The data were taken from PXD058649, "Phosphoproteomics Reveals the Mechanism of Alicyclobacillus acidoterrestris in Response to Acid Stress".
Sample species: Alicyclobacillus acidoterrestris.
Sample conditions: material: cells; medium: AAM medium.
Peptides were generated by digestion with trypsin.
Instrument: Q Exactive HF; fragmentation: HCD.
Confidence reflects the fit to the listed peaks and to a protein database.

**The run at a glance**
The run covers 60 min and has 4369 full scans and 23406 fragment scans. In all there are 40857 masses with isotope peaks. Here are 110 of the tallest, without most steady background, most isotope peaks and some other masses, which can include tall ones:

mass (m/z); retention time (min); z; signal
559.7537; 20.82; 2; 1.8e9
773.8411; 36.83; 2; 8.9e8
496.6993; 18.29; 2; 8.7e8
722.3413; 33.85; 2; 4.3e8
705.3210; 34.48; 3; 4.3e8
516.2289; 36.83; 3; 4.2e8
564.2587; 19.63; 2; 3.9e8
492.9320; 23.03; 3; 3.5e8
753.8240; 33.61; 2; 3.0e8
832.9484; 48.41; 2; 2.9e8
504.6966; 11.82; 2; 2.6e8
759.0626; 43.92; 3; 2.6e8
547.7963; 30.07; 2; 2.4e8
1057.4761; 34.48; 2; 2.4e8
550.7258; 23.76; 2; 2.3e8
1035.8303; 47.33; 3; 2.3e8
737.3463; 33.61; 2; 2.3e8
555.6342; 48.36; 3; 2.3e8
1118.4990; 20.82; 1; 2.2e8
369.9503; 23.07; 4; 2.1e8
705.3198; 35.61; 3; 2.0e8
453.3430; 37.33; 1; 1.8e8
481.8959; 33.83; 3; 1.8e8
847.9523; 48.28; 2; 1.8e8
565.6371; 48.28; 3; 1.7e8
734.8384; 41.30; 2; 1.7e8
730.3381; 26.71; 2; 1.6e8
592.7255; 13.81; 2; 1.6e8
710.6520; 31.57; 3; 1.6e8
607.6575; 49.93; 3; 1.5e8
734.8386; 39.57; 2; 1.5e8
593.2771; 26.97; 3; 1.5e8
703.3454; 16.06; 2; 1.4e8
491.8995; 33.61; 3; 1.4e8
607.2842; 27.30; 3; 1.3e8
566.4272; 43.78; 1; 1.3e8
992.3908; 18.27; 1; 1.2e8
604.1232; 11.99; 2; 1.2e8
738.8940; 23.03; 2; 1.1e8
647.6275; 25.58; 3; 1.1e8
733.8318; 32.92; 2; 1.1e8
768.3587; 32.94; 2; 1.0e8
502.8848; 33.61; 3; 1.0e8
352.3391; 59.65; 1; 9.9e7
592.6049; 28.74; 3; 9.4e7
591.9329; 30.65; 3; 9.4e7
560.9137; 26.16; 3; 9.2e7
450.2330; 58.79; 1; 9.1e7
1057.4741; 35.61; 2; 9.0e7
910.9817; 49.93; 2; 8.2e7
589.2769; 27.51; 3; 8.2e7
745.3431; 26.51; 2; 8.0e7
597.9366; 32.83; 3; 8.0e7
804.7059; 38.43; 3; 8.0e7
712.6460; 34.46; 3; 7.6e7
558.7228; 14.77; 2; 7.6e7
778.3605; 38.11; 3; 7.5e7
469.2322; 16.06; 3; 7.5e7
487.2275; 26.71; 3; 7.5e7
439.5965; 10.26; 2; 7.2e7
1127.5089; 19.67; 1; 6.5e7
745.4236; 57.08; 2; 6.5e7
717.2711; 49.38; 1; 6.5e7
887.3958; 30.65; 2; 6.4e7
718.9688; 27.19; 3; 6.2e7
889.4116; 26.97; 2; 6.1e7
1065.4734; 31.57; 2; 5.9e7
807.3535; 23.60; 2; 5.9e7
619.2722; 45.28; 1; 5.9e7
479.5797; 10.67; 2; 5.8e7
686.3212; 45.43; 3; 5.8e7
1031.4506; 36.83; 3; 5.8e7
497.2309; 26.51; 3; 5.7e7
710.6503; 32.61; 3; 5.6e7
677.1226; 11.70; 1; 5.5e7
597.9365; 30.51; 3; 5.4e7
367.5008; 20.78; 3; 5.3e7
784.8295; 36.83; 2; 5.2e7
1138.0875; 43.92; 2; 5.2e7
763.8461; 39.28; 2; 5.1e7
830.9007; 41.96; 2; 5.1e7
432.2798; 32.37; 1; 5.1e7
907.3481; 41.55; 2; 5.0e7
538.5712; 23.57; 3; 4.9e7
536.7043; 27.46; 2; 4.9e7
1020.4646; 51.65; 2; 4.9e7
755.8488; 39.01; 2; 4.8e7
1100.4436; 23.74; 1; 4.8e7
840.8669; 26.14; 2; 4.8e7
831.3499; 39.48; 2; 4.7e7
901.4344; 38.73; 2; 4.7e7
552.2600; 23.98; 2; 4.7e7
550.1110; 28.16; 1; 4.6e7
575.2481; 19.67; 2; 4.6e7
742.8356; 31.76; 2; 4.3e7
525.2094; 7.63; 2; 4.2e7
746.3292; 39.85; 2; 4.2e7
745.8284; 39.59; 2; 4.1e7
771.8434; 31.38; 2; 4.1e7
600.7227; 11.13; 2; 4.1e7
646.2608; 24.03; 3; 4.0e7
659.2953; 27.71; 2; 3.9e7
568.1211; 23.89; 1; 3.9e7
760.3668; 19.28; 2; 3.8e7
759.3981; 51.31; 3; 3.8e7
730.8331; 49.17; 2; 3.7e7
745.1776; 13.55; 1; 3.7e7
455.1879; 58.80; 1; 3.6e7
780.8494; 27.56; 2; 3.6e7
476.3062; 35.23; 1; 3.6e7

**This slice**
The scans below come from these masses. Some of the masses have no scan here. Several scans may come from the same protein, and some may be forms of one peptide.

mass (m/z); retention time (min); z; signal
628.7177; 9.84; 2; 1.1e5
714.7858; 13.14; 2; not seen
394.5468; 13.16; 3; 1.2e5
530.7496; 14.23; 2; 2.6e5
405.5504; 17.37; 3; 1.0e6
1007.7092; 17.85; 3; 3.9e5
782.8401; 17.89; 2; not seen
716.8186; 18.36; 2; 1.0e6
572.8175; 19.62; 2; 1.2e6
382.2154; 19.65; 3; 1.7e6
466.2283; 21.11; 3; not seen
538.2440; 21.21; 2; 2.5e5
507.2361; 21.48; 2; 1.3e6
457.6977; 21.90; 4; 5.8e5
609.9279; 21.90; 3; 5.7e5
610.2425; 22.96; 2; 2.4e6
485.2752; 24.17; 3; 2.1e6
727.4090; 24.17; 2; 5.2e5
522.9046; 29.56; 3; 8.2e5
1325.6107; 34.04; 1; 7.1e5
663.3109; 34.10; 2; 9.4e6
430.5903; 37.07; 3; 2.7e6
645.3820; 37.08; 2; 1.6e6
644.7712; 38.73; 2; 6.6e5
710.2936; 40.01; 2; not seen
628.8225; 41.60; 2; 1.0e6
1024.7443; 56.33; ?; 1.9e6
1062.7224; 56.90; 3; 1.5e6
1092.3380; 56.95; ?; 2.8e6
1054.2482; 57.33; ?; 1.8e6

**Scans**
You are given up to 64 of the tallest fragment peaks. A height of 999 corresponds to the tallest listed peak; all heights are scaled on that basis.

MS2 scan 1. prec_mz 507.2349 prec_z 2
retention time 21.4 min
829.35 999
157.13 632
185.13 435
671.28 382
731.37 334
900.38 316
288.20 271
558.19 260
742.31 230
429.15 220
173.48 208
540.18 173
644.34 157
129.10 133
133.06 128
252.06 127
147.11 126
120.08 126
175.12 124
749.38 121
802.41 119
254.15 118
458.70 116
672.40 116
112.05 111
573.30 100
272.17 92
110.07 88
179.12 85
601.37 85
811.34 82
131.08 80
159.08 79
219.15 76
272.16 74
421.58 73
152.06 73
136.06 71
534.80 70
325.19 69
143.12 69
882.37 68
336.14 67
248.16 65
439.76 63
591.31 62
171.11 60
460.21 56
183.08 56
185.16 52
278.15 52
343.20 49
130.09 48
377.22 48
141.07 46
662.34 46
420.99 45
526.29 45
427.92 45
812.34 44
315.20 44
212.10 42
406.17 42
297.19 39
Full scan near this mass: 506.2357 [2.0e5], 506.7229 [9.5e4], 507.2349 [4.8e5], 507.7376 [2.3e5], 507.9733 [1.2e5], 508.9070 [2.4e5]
Proposed sequence: LASALESRS[Phospho] (confidence 85%) / LASALES[Phospho]RS (confidence 15%)
These differ only in where the modification sits.
Labelled peaks (best match):
829.35: y7
157.13: a2
185.13: b2
671.28: y5
731.37: y7-H3PO4
900.38: y8
558.19: y4
742.31: y6
429.15: y3
540.18: y4-H2O
644.34: y6-H3PO4
802.41: y8-H3PO4
254.15: b3-H2O
573.30: y5-H3PO4
131.08: AS-CO internal
159.08: AS internal
272.16: b3
325.19: b4-H2O
882.37: y8-H2O
336.14: y5(2+)
460.21: y4-H3PO4
343.20: b4
141.07: AS-H2O internal
315.20: a4
406.17: y7-H2O(2+)

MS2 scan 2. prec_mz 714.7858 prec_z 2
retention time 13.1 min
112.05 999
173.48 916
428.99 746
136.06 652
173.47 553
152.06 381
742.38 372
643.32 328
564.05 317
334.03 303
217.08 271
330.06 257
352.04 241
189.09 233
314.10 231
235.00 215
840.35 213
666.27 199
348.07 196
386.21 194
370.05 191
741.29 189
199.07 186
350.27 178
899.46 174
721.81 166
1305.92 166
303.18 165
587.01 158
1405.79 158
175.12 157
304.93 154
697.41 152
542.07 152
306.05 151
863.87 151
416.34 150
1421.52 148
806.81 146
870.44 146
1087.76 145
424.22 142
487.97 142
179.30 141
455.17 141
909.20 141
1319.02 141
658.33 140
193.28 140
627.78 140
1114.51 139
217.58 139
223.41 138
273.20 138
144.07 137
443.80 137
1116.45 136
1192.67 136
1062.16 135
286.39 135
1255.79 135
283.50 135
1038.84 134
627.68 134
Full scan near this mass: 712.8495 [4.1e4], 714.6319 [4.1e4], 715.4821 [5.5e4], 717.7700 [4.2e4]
Proposed sequence: DTDEQVEQT[Phospho]QR (confidence 98%)
Labelled peaks:
742.38: y6-H3PO4
643.32: y5-H3PO4
217.08: b2
189.09: a2
314.10: b3-H2O
840.35: y6
386.21: y3-H3PO4
741.29: y5
199.07: b2-H2O
303.18: y2
175.12: y1
870.44: y7-H3PO4
1114.51: y9-H3PO4

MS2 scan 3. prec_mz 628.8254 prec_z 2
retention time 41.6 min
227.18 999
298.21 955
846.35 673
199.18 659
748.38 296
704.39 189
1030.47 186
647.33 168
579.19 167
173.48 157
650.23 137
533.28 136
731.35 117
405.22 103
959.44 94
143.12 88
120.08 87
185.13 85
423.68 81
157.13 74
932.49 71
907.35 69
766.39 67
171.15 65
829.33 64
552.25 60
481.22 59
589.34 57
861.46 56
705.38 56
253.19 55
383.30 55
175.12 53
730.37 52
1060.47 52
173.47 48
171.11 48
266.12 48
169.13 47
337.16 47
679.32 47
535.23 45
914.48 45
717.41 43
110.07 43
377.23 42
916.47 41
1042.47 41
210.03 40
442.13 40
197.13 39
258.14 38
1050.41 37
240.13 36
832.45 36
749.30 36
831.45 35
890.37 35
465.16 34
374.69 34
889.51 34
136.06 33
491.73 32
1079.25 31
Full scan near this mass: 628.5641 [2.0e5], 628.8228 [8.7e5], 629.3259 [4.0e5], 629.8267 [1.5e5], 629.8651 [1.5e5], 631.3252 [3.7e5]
Proposed sequence: LLALPVAHQNT[Phospho] (confidence 99%)
Labelled peaks:
227.18: b2
298.21: b3
846.35: y7
199.18: a2
748.38: y7-H3PO4
1030.47: y9
647.33: PVAHQN internal
579.19: y4
650.23: y5
533.28: PVAHQ internal
405.22: PVAH internal
959.44: y8
143.12: VA-CO internal
185.13: LA internal
423.68: y7(2+)
157.13: LA-CO internal
932.49: y9-H3PO4
829.33: y7-NH3
552.25: y5-H3PO4
481.22: y4-H3PO4
861.46: y8-H3PO4
171.11: VA internal
266.12: HQ internal
169.13: PV-CO internal
337.16: AHQ internal
110.07: immonium H
442.13: y3
197.13: PV internal
749.30: y6
374.69: y7-H3PO4(2+)

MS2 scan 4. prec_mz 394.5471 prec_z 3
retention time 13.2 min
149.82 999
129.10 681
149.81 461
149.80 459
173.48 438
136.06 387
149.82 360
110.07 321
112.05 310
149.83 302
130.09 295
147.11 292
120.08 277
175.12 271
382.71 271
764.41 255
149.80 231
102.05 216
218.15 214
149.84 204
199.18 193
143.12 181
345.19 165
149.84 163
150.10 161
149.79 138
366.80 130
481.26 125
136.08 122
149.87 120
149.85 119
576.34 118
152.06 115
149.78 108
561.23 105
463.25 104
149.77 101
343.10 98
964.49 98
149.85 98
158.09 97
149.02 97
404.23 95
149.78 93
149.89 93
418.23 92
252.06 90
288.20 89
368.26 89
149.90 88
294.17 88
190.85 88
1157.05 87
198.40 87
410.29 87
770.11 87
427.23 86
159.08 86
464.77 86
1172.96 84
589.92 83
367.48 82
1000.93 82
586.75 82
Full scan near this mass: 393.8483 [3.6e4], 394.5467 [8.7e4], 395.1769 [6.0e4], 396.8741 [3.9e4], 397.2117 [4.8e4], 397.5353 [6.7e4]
Proposed sequence: HRIIEDAEAK (confidence 65%)
Labelled peaks:
129.10: y1-H2O
110.07: immonium H
130.09: y1-NH3
147.11: y1
382.71: b6(2+)
764.41: b6
102.05: immonium E
218.15: y2
964.49: b8
418.23: y4
294.17: b2

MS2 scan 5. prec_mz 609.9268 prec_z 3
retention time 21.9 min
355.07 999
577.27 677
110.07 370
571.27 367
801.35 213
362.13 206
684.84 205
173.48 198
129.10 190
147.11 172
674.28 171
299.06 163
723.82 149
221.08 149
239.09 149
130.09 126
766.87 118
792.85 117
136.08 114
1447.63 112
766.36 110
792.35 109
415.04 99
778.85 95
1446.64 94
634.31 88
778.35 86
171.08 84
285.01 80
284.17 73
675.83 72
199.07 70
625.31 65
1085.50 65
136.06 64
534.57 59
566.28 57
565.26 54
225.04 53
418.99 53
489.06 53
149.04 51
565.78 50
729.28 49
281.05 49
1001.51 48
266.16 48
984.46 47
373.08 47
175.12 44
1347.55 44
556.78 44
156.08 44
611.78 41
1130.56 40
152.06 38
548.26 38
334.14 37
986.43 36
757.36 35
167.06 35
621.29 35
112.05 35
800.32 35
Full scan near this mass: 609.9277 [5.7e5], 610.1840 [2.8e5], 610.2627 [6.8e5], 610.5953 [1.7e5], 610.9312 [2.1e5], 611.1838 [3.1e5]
Proposed sequence: S[Phospho]EYTHEAFRDEVHK (confidence 99%)
Labelled peaks:
577.27: p-H3PO4(3+)
110.07: immonium H
362.13: b3-H3PO4
684.84: y11(2+)
129.10: y1-H2O
147.11: y1
674.28: b11-H3PO4(2+)
723.82: b12-H3PO4(2+)
130.09: y1-NH3
766.87: y12(2+) 13C
792.85: b13-H3PO4(2+) 13C
136.08: immonium Y
766.36: y12(2+)
792.35: b13-H3PO4(2+)
1446.64: b12-H3PO4
634.31: y10(2+)
284.17: y2
675.83: y11-H2O(2+)
199.07: b2-H3PO4
625.31: y10-H2O(2+)
566.28: y9(2+) 13C
565.78: y9(2+)
729.28: b6-H3PO4
1001.51: y8
266.16: y2-H2O
1347.55: b11-H3PO4
556.78: y9-H2O(2+)
1130.56: y9
757.36: y12-H2O(2+)
800.32: b7-H3PO4

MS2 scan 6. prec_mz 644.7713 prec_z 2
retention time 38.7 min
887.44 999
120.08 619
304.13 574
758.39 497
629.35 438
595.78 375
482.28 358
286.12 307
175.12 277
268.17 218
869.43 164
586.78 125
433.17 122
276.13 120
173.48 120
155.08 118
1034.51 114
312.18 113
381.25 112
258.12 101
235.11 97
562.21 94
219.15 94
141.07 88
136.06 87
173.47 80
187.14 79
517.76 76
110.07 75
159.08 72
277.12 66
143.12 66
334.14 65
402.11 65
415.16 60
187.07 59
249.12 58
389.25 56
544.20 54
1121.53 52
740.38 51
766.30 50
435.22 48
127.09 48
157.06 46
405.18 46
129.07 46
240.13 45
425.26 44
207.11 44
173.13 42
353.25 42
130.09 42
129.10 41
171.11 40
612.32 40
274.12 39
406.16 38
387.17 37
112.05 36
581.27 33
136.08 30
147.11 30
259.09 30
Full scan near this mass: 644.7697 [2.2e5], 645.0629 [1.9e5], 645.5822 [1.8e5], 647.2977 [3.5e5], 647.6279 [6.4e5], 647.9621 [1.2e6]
Proposed sequence: S[Phospho]SFEEFGLHR (confidence 70%) / SS[Phospho]FEEFGLHR (confidence 30%)
These differ only in where the modification sits.
Labelled peaks (best match):
887.44: y7
120.08: immonium F
304.13: b3-H3PO4
758.39: y6
629.35: y5
595.78: p-H3PO4(2+)
482.28: y4
175.12: y1
869.43: y7-H2O
433.17: b4-H3PO4
1034.51: y8
312.18: y2
235.11: SF internal
562.21: b5-H3PO4
517.76: y8(2+)
110.07: immonium H
277.12: FE internal
143.12: GL-CO internal
334.14: EFG internal
402.11: b3
249.12: FE-CO internal
1121.53: y9
740.38: y6-H2O
766.30: b7-H3PO4
435.22: y7-H2O(2+)
157.06: b2-H3PO4
425.26: y3
207.11: SF-CO internal
171.11: GL internal
612.32: y5-NH3
406.16: FEE internal
259.09: EE internal

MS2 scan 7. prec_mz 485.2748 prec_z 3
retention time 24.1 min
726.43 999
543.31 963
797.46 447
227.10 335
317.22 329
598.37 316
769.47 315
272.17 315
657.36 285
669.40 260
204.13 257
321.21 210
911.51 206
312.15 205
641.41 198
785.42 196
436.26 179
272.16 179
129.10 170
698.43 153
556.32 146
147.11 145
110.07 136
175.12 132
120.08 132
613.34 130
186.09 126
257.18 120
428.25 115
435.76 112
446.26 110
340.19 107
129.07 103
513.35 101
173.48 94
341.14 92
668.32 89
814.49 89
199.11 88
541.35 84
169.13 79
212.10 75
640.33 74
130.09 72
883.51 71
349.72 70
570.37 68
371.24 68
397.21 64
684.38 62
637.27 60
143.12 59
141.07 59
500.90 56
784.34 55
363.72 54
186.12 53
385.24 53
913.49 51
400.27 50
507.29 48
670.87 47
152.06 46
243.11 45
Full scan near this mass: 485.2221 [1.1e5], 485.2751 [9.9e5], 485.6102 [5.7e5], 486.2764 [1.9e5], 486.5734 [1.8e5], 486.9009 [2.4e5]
Proposed sequence: LTRGLGAGANPEIGK (confidence 99%)
Labelled peaks:
726.43: b8
543.31: y5
797.46: b9
227.10: PE internal
317.22: y3
598.37: b6
769.47: a9
657.36: y6
669.40: b7
204.13: y2
911.51: b10
641.41: a7
785.42: y8
272.16: y5(2+)
129.10: y1-H2O
698.43: a8
147.11: y1
186.09: AN internal
428.25: y4-H2O
446.26: y4
340.19: PEI internal
129.07: GA internal
513.35: a5
341.14: NPE internal
199.11: PE-CO internal
541.35: b5
212.10: NP internal
640.33: y6-NH3
130.09: y1-NH3
883.51: a10
570.37: a6
371.24: b3
397.21: PEIG internal
363.72: b8(2+)
186.12: b3(2+)
670.87: y14(2+)
243.11: GAN internal

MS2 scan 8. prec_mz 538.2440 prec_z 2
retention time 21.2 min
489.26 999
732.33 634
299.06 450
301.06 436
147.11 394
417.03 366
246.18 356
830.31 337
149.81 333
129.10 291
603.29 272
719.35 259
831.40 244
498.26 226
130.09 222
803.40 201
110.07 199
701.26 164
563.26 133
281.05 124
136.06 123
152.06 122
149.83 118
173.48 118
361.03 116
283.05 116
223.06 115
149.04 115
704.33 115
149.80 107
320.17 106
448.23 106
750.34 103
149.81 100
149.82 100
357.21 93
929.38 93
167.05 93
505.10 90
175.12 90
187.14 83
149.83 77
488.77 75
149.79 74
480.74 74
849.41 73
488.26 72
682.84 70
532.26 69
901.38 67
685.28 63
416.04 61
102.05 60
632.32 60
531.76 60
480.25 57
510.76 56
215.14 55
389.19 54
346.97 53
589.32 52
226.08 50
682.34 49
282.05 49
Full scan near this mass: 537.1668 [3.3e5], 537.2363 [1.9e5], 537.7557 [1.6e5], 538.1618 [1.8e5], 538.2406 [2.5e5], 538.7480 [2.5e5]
Proposed sequence: RYS[Phospho]VDEVK (confidence 99%)
Labelled peaks:
489.26: p-H3PO4(2+)
732.33: b6-H3PO4
147.11: y1
246.18: y2
830.31: b6
129.10: y1-H2O
603.29: b5-H3PO4
831.40: b7-H3PO4
130.09: y1-NH3
701.26: b5
320.17: b2
357.21: y3-H2O
929.38: b7
488.26: b4-H3PO4
901.38: a7
102.05: immonium E
389.19: b3-H3PO4
589.32: y5

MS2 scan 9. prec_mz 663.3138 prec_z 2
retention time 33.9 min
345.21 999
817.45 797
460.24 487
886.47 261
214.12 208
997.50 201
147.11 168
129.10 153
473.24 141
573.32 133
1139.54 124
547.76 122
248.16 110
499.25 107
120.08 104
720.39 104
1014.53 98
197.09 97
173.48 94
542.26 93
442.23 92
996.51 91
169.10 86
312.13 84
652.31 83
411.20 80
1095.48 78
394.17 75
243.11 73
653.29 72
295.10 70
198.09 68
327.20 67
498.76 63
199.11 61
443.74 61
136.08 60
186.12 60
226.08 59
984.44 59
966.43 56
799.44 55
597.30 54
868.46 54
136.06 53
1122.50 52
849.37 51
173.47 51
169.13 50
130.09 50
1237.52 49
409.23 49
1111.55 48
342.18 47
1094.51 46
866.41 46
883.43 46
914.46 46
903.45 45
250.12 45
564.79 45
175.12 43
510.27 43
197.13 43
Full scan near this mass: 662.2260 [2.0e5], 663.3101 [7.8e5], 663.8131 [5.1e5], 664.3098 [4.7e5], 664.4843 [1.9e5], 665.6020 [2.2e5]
Proposed sequence: VNQS[Phospho]PFIDPTK (confidence 90%)
Labelled peaks:
345.21: y3
817.45: y7
460.24: y4
886.47: y8-H3PO4
214.12: b2
147.11: y1
129.10: y1-H2O
473.24: PFID internal
573.32: y5
248.16: y2
120.08: immonium F
720.39: y6
1014.53: y9-H3PO4
197.09: b2-NH3
442.23: y4-H2O
411.20: b4-H3PO4
1095.48: y9-NH3
243.11: NQ internal
327.20: y3-H2O
199.11: PT internal
443.74: y8-H3PO4(2+)
186.12: a2
984.44: y8
966.43: y8-H2O
799.44: y7-H2O
130.09: y1-NH3
409.23: y7(2+)
342.18: b3
883.43: b8-H3PO4
564.79: y10-H3PO4(2+)

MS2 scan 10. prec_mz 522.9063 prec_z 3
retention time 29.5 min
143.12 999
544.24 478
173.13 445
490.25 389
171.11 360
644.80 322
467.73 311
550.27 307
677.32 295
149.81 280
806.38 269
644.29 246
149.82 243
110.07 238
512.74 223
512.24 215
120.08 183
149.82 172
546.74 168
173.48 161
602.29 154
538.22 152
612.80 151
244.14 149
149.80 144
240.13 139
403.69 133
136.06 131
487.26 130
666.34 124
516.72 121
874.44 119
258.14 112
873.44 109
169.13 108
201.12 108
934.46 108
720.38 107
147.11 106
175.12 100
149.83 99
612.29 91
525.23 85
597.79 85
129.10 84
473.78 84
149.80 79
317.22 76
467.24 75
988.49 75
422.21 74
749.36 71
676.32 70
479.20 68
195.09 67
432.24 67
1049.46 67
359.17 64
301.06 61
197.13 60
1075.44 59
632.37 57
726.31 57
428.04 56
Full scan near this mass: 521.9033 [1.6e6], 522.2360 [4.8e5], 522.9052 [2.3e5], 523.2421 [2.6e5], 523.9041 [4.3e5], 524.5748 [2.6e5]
Proposed sequence: HGLNAGLGFDKDS[Phospho]R (confidence 99%)
Labelled peaks:
490.25: p-H3PO4(3+)
550.27: b6
806.38: y7-H3PO4
110.07: immonium H
120.08: immonium F
602.29: y5-H3PO4
244.14: y2-H3PO4
403.69: y7-H3PO4(2+)
487.26: y4-H3PO4
666.34: y13-H3PO4(2+)
720.38: b8
175.12: y1
422.21: b4
749.36: y6-H3PO4
195.09: b2
359.17: y3-H3PO4

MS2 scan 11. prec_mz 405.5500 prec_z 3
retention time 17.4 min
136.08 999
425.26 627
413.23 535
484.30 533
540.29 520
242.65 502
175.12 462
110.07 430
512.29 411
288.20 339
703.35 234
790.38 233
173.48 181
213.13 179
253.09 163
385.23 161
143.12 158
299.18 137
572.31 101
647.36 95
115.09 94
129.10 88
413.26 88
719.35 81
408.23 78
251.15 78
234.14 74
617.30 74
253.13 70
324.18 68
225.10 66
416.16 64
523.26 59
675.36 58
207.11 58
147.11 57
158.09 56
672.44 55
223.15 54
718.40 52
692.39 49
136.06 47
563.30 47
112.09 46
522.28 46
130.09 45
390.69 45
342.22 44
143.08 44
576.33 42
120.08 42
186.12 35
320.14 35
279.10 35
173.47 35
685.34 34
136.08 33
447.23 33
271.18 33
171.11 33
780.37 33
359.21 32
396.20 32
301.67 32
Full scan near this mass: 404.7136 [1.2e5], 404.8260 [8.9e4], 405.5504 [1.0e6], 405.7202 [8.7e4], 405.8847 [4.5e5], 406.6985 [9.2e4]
Proposed sequence: AARNVYDHLR (confidence 99%)
Labelled peaks:
136.08: immonium Y
425.26: y3
413.23: b4
484.30: a5
540.29: y4
175.12: y1
110.07: immonium H
512.29: b5
288.20: y2
703.35: y5
790.38: b7
213.13: y3(2+)
253.09: DH internal
385.23: a4
299.18: b3
572.31: y9(2+)
647.36: a6
115.09: a2
408.23: y3-NH3
251.15: HL internal
225.10: DH-CO internal
416.16: YDH internal
523.26: y4-NH3
675.36: b6
207.11: b4(2+)
158.09: y1-NH3
223.15: HL-CO internal
563.30: y9-H2O(2+)
112.09: immonium R-NH3
522.28: y4-H2O
143.08: b2
279.10: YD internal
685.34: y5-H2O
271.18: y2-NH3
396.20: b4-NH3

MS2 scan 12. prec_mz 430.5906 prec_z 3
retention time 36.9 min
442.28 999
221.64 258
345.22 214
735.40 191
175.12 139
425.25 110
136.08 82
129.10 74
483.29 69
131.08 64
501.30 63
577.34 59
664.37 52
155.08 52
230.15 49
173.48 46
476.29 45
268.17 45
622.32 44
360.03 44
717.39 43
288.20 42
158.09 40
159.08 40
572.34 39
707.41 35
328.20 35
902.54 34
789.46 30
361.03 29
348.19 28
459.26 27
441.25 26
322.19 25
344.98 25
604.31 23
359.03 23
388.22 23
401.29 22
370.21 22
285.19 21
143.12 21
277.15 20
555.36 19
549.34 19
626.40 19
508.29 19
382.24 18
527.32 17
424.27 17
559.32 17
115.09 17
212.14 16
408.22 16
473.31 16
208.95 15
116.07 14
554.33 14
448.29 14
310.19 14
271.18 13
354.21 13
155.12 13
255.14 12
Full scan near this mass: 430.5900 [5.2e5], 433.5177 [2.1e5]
Proposed sequence: SATKIYAIPGLR (confidence 99%)
Labelled peaks:
442.28: y4
221.64: y4(2+)
345.22: y3
735.40: b7
175.12: y1
425.25: y4-NH3
136.08: immonium Y
483.29: b5-H2O
131.08: a2
501.30: b5
664.37: b6
155.08: PG internal
230.15: TK internal
476.29: KIYA internal
268.17: IPG internal
717.39: b7-H2O
288.20: y2
158.09: y1-NH3
159.08: b2
707.41: a7
328.20: y3-NH3
902.54: y8
789.46: y7
348.19: IYA internal
388.22: b4
370.21: b4-H2O
277.15: IY internal
555.36: y5
626.40: y6
424.27: y4-H2O
212.14: TK-H2O internal
473.31: a5
271.18: y2-NH3

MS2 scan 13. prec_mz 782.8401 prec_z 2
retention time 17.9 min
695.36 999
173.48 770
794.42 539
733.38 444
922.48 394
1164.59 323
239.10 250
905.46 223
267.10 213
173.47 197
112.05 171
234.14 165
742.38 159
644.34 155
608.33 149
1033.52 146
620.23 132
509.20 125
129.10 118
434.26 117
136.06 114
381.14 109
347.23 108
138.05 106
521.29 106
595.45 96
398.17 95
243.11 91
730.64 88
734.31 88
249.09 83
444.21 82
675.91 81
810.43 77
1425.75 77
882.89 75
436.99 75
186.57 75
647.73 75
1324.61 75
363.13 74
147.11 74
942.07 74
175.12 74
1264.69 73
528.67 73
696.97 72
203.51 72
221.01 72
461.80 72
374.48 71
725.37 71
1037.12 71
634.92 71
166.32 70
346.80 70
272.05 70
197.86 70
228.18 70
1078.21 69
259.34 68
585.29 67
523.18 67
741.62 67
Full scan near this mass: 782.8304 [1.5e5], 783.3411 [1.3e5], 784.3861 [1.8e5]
Proposed sequence: MS[Phospho]TNQQVSSSSLSK at M+1 (confidence 70%) / MST[Phospho]NQQVSSSSLSK at M+1 (confidence 30%)
These differ only in where the modification sits.
Labelled peaks (best match):
695.36: y7
794.42: y8
922.48: y9
1164.59: y11
905.46: y9-NH3
234.14: y2
608.33: y6
1033.52: y10-NH3
129.10: y1-H2O
434.26: y4
347.23: y3
521.29: y5
147.11: y1

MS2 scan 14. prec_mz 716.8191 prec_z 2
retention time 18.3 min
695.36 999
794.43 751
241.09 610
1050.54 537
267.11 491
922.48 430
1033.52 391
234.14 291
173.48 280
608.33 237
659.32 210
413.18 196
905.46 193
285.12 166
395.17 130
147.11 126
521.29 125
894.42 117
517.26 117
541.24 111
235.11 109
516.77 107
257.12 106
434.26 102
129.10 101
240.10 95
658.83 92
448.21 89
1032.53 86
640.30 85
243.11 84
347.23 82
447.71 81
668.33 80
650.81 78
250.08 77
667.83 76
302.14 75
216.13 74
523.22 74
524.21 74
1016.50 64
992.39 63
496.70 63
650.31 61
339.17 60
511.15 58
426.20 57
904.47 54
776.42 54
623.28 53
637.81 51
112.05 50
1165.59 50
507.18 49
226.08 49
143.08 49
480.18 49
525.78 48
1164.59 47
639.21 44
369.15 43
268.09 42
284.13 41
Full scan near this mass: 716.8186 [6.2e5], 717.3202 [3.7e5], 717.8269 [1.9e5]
Proposed sequence: S[Phospho]TNQQVSSSSLSK (confidence 55%) / ST[Phospho]NQQVSSSSLSK (confidence 40%)
These differ only in where the modification sits.
Labelled peaks (best match):
695.36: y7
794.43: y8
1050.54: y10
922.48: y9
1033.52: y10-NH3
234.14: y2
608.33: y6
413.18: b4-H3PO4
905.46: y9-NH3
285.12: b3-H3PO4
147.11: y1
521.29: y5
517.26: y10-NH3(2+)
541.24: b5-H3PO4
516.77: y10-H2O(2+)
257.12: QQ internal
434.26: y4
129.10: y1-H2O
1032.53: y10-H2O
640.30: b6-H3PO4
243.11: NQ internal
347.23: y3
668.33: p-H3PO4(2+) 13C
667.83: p-H3PO4(2+)
216.13: y2-H2O
511.15: b4
904.47: y9-H2O
776.42: y8-H2O
1165.59: y11 13C
525.78: y10(2+)
1164.59: y11
639.21: b5

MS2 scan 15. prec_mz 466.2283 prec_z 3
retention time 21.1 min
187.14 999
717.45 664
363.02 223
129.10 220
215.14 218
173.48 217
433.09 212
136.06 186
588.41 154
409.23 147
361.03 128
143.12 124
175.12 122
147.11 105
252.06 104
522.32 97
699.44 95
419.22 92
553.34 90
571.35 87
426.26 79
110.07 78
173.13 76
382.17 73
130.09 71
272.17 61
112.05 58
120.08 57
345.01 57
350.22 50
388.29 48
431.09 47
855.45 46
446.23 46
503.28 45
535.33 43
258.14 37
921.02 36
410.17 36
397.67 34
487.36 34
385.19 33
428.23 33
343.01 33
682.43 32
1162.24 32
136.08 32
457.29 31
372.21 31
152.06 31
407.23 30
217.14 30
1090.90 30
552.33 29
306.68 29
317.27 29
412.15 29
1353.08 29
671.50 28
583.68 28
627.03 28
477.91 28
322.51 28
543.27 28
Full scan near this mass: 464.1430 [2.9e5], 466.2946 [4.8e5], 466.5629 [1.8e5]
Proposed sequence: unidentified

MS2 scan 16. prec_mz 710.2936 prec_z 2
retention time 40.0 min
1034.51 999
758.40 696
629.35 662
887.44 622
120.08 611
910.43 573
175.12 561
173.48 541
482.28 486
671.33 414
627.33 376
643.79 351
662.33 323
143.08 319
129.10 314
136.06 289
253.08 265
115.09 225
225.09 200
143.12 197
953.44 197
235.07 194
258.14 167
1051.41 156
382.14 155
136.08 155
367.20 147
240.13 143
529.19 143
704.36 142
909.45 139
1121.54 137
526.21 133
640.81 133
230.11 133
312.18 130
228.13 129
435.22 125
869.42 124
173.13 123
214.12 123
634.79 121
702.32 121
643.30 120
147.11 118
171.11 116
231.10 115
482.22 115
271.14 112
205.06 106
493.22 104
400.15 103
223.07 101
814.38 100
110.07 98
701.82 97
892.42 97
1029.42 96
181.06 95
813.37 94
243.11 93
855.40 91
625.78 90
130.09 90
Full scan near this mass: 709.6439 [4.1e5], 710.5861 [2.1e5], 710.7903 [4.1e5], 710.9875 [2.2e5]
Proposed sequence: MS[Phospho]SFEEFGLHR (confidence 95%)
Labelled peaks:
1034.51: y8
758.40: y6
629.35: y5
887.44: y7
120.08: immonium F
175.12: y1
482.28: y4
1121.54: y9
312.18: y2
435.22: y7-H2O(2+)
869.42: y7-H2O
110.07: immonium H

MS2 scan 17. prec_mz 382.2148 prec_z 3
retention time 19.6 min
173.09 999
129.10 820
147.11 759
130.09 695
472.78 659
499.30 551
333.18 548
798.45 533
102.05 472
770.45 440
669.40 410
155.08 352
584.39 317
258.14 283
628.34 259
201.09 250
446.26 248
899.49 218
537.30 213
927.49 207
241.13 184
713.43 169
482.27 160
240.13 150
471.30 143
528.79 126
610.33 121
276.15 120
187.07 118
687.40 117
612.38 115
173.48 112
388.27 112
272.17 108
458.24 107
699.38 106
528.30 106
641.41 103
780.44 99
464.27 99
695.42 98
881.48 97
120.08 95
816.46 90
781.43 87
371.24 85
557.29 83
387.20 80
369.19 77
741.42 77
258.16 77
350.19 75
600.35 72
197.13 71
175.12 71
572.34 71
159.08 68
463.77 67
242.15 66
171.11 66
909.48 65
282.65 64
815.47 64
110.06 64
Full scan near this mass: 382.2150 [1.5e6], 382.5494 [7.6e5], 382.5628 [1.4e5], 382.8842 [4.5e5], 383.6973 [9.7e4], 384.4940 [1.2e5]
Proposed sequence: AETRLQIGEK (confidence 99%)
Labelled peaks:
173.09: a2
129.10: y1-H2O
147.11: y1
130.09: y1-NH3
472.78: y8(2+)
499.30: TRLQ internal
333.18: y3
102.05: immonium E
258.14: y2-H2O
201.09: b2
446.26: y4
537.30: y9(2+)
528.79: y9-NH3(2+)
276.15: y2
187.07: GE internal
687.40: y6
458.24: b4
699.38: b6
528.30: y9-H2O(2+)
464.27: y8-NH3(2+)
371.24: TRL internal
557.29: y5-NH3
387.20: ETR internal
369.19: ETR-H2O internal
258.16: TR internal
159.08: GE-CO internal
463.77: y8-H2O(2+)
242.15: LQ internal
171.11: IG internal

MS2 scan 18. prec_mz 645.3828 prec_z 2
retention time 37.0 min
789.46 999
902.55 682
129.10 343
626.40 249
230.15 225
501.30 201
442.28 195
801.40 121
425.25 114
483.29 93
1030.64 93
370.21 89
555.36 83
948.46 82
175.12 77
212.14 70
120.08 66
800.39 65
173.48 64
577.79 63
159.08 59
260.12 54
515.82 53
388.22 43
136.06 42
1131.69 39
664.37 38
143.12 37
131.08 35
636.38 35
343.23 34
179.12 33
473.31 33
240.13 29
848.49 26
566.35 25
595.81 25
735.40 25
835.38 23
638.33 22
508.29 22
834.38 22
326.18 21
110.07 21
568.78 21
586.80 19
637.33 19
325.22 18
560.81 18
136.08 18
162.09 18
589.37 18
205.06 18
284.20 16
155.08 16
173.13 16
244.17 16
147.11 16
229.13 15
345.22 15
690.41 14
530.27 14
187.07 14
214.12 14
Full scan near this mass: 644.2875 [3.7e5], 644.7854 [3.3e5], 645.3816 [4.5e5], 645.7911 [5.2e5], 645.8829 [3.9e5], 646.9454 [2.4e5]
Same neutral mass as scan 12, in a different charge state and at about the same time. The peaks in common include scan 12's b7, y1, y3, y4, y5, y6, y7 and y8.
Proposed sequence: SATKIYAIPGLR (confidence 99%)
Labelled peaks:
789.46: y7
902.55: y8
626.40: y6
230.15: TK internal
501.30: b5
442.28: y4
425.25: y4-NH3
483.29: b5-H2O
1030.64: y9
370.21: b4-H2O
555.36: y5
175.12: y1
212.14: TK-H2O internal
159.08: b2
260.12: b3
515.82: y9(2+)
388.22: b4
1131.69: y10
664.37: b6
131.08: a2
636.38: p-H2O(2+)
343.23: TKI internal
473.31: a5
848.49: b8
566.35: y10(2+)
735.40: b7
325.22: TKI-H2O internal
136.08: immonium Y
155.08: PG internal
345.22: y3

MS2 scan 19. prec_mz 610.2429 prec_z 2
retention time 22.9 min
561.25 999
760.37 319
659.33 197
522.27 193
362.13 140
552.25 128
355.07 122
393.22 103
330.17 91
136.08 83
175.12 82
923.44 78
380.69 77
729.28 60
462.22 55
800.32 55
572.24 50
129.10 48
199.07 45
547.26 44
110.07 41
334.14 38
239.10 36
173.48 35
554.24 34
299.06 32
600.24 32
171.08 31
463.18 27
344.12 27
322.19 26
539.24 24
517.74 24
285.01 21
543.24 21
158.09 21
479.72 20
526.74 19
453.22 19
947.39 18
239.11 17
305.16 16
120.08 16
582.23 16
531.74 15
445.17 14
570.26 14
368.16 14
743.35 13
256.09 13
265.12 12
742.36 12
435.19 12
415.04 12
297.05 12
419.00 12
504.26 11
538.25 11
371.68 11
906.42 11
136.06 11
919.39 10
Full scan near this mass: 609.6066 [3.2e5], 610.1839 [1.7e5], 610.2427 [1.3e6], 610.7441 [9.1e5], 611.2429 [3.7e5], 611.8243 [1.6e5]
Relative to scan 5, this peptide measures about 608.29 Da lighter. Shifted by that mass, divided by the ion's charge: that scan's y8 to 393.22 (y3 here), y9 to 522.27 (y4 here), y10(2+) to 330.17 (y5(2+) here), y11(2+) to 380.69 (y6(2+) here), y12(2+) to 462.22 (y7(2+) here).
Proposed sequence: S[Phospho]EYTHEAFR (confidence 99%)
Labelled peaks:
561.25: p-H3PO4(2+)
760.37: y6
659.33: y5
522.27: y4
362.13: b3-H3PO4
393.22: y3
330.17: y5(2+)
136.08: immonium Y
175.12: y1
923.44: y7
380.69: y6(2+)
729.28: b6-H3PO4
462.22: y7(2+)
800.32: b7-H3PO4
199.07: b2-H3PO4
110.07: immonium H
600.24: b5-H3PO4
463.18: b4-H3PO4
322.19: y2
517.74: y8-H2O(2+)
158.09: y1-NH3
526.74: y8(2+)
453.22: y7-H2O(2+)
947.39: b8-H3PO4
239.11: TH internal
305.16: y2-NH3
120.08: immonium F
368.16: THE internal
743.35: y6-NH3
265.12: YT internal
742.36: y6-H2O
297.05: b2
504.26: y4-H2O
371.68: y6-H2O(2+)
906.42: y7-NH3

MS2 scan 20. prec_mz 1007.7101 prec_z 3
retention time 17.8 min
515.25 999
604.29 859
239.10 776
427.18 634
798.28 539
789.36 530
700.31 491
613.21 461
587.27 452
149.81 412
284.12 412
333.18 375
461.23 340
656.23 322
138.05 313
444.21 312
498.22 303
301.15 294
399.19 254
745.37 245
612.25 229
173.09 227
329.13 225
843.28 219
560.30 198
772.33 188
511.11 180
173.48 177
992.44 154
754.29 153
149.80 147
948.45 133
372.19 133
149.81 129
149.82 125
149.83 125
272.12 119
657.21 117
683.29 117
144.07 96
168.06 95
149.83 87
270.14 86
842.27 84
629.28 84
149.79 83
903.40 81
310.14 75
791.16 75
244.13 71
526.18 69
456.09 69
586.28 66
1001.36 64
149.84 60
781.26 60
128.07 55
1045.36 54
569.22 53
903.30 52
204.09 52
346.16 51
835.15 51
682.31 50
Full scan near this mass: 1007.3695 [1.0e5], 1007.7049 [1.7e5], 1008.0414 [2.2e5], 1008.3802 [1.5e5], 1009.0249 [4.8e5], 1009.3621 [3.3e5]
Proposed sequence: no reliable match

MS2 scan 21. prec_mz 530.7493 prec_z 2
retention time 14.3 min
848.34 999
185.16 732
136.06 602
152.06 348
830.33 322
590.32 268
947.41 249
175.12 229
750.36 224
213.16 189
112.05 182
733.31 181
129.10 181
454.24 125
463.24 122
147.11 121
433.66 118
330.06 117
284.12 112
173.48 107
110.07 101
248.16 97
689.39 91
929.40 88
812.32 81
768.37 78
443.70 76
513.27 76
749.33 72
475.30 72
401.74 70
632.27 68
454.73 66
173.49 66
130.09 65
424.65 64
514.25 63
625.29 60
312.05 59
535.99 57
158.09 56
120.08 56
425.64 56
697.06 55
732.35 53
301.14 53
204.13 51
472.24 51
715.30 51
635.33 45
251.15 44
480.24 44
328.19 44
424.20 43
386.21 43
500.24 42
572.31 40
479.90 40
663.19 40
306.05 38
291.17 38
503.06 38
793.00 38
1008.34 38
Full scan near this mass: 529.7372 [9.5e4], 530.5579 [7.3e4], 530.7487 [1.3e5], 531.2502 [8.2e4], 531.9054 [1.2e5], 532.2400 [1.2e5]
Proposed sequence: IVDTEY[Phospho]IK (confidence 95%)
Labelled peaks:
848.34: y6
185.16: a2
830.33: y6-H2O
947.41: y7
213.16: b2
733.31: y5
129.10: y1-H2O
147.11: y1
929.40: y7-H2O
632.27: y4
130.09: y1-NH3
715.30: y5-H2O
328.19: b3

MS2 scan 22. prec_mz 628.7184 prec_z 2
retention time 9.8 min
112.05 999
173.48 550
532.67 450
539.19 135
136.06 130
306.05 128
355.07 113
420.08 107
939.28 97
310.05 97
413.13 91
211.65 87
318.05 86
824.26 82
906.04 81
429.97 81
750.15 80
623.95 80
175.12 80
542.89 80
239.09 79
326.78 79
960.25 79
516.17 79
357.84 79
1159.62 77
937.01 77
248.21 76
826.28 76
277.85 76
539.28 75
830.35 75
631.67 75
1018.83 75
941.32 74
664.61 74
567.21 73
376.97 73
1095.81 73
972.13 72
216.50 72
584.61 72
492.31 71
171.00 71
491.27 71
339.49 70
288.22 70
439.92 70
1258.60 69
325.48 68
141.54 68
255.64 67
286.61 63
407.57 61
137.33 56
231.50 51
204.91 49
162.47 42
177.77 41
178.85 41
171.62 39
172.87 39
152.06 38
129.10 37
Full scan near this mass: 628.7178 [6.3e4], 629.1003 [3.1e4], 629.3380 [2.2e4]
Proposed sequence: no reliable match

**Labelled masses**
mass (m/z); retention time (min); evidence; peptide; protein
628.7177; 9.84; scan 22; unassigned; -
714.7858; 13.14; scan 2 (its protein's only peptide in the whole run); DTDEQVEQT[Phospho]QR; histidine kinase (T0D449) (rests on one peptide)
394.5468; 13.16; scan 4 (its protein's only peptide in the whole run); HRIIEDAEAK (uncertain); rpoC, if the peptide is right (rests on one peptide)
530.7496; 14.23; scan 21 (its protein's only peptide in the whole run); IVDTEY[Phospho]IK; drmD (rests on one peptide)
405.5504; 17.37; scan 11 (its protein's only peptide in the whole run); AARNVYDHLR; Uncharacterized protein (T0BXR4) (rests on one peptide)
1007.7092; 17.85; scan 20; unassigned; -
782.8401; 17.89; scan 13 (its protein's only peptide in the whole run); MS[Phospho]TNQQVSSSSLSK at M+1 (site uncertain); M20/M25/M40 family metallo-hydrolase (T0D6J4) (rests on one peptide)
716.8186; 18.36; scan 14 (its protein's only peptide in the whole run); S[Phospho]TNQQVSSSSLSK (site uncertain); M20/M25/M40 family metallo-hydrolase (T0D6J4) (rests on one peptide)
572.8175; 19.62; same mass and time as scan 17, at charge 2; AETRLQIGEK; ftsZ
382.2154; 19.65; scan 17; AETRLQIGEK; ftsZ
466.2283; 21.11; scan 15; unassigned; -
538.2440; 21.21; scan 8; RYS[Phospho]VDEVK; zwf
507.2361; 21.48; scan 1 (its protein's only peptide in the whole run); LASALESRS[Phospho] (site uncertain); gltX (rests on one peptide)
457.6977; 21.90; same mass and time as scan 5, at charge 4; S[Phospho]EYTHEAFRDEVHK; zwf
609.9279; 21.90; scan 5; S[Phospho]EYTHEAFRDEVHK; zwf
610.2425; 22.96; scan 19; S[Phospho]EYTHEAFR; zwf
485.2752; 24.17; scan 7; LTRGLGAGANPEIGK; ftsZ
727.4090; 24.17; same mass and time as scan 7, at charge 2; LTRGLGAGANPEIGK; ftsZ
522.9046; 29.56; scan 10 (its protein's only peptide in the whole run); HGLNAGLGFDKDS[Phospho]R; cysC (rests on one peptide)
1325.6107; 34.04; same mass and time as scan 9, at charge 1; VNQS[Phospho]PFIDPTK; Uncharacterized protein (T0C0Z7)
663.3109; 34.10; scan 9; VNQS[Phospho]PFIDPTK; Uncharacterized protein (T0C0Z7)
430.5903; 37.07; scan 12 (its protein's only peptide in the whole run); SATKIYAIPGLR; Aminotransferase class I/II-fold pyridoxal phosphate-dependent enzyme (T0D097) (rests on one peptide)
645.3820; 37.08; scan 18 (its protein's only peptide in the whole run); SATKIYAIPGLR; Aminotransferase class I/II-fold pyridoxal phosphate-dependent enzyme (T0D097) (rests on one peptide)
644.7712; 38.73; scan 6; S[Phospho]SFEEFGLHR (site uncertain); ATP-dependent RNA helicase CshA (T0BQA3)
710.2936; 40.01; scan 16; MS[Phospho]SFEEFGLHR; ATP-dependent RNA helicase CshA (T0BQA3)
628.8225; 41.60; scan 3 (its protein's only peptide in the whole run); LLALPVAHQNT[Phospho]; Acyl-CoA thioesterase (T0CKQ9) (rests on one peptide)
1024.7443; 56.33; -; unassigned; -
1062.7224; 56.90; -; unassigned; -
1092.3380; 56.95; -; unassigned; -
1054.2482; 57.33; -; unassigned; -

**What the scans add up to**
- Scans 5, 8 and 19: 3 peptides of Glucose-6-phosphate 1-dehydrogenase (zwf, T0D0L5). These scans cover residues 53-66 and 283-290 of its 518 residues.
- Scans 6 and 16: 2 peptides of ATP-dependent RNA helicase CshA (K1I37_10415, T0BQA3). These scans cover residues 1-11 of its 526 residues.
- Scans 7 and 17: 2 peptides of Cell division protein FtsZ (ftsZ, T0DPX5). These scans cover residues 55-79 of its 372 residues.
- Scans 13 and 14: 2 peptides of M20/M25/M40 family metallo-hydrolase (K1I37_17435, T0D6J4). These scans cover residues 1-14 of its 426 residues.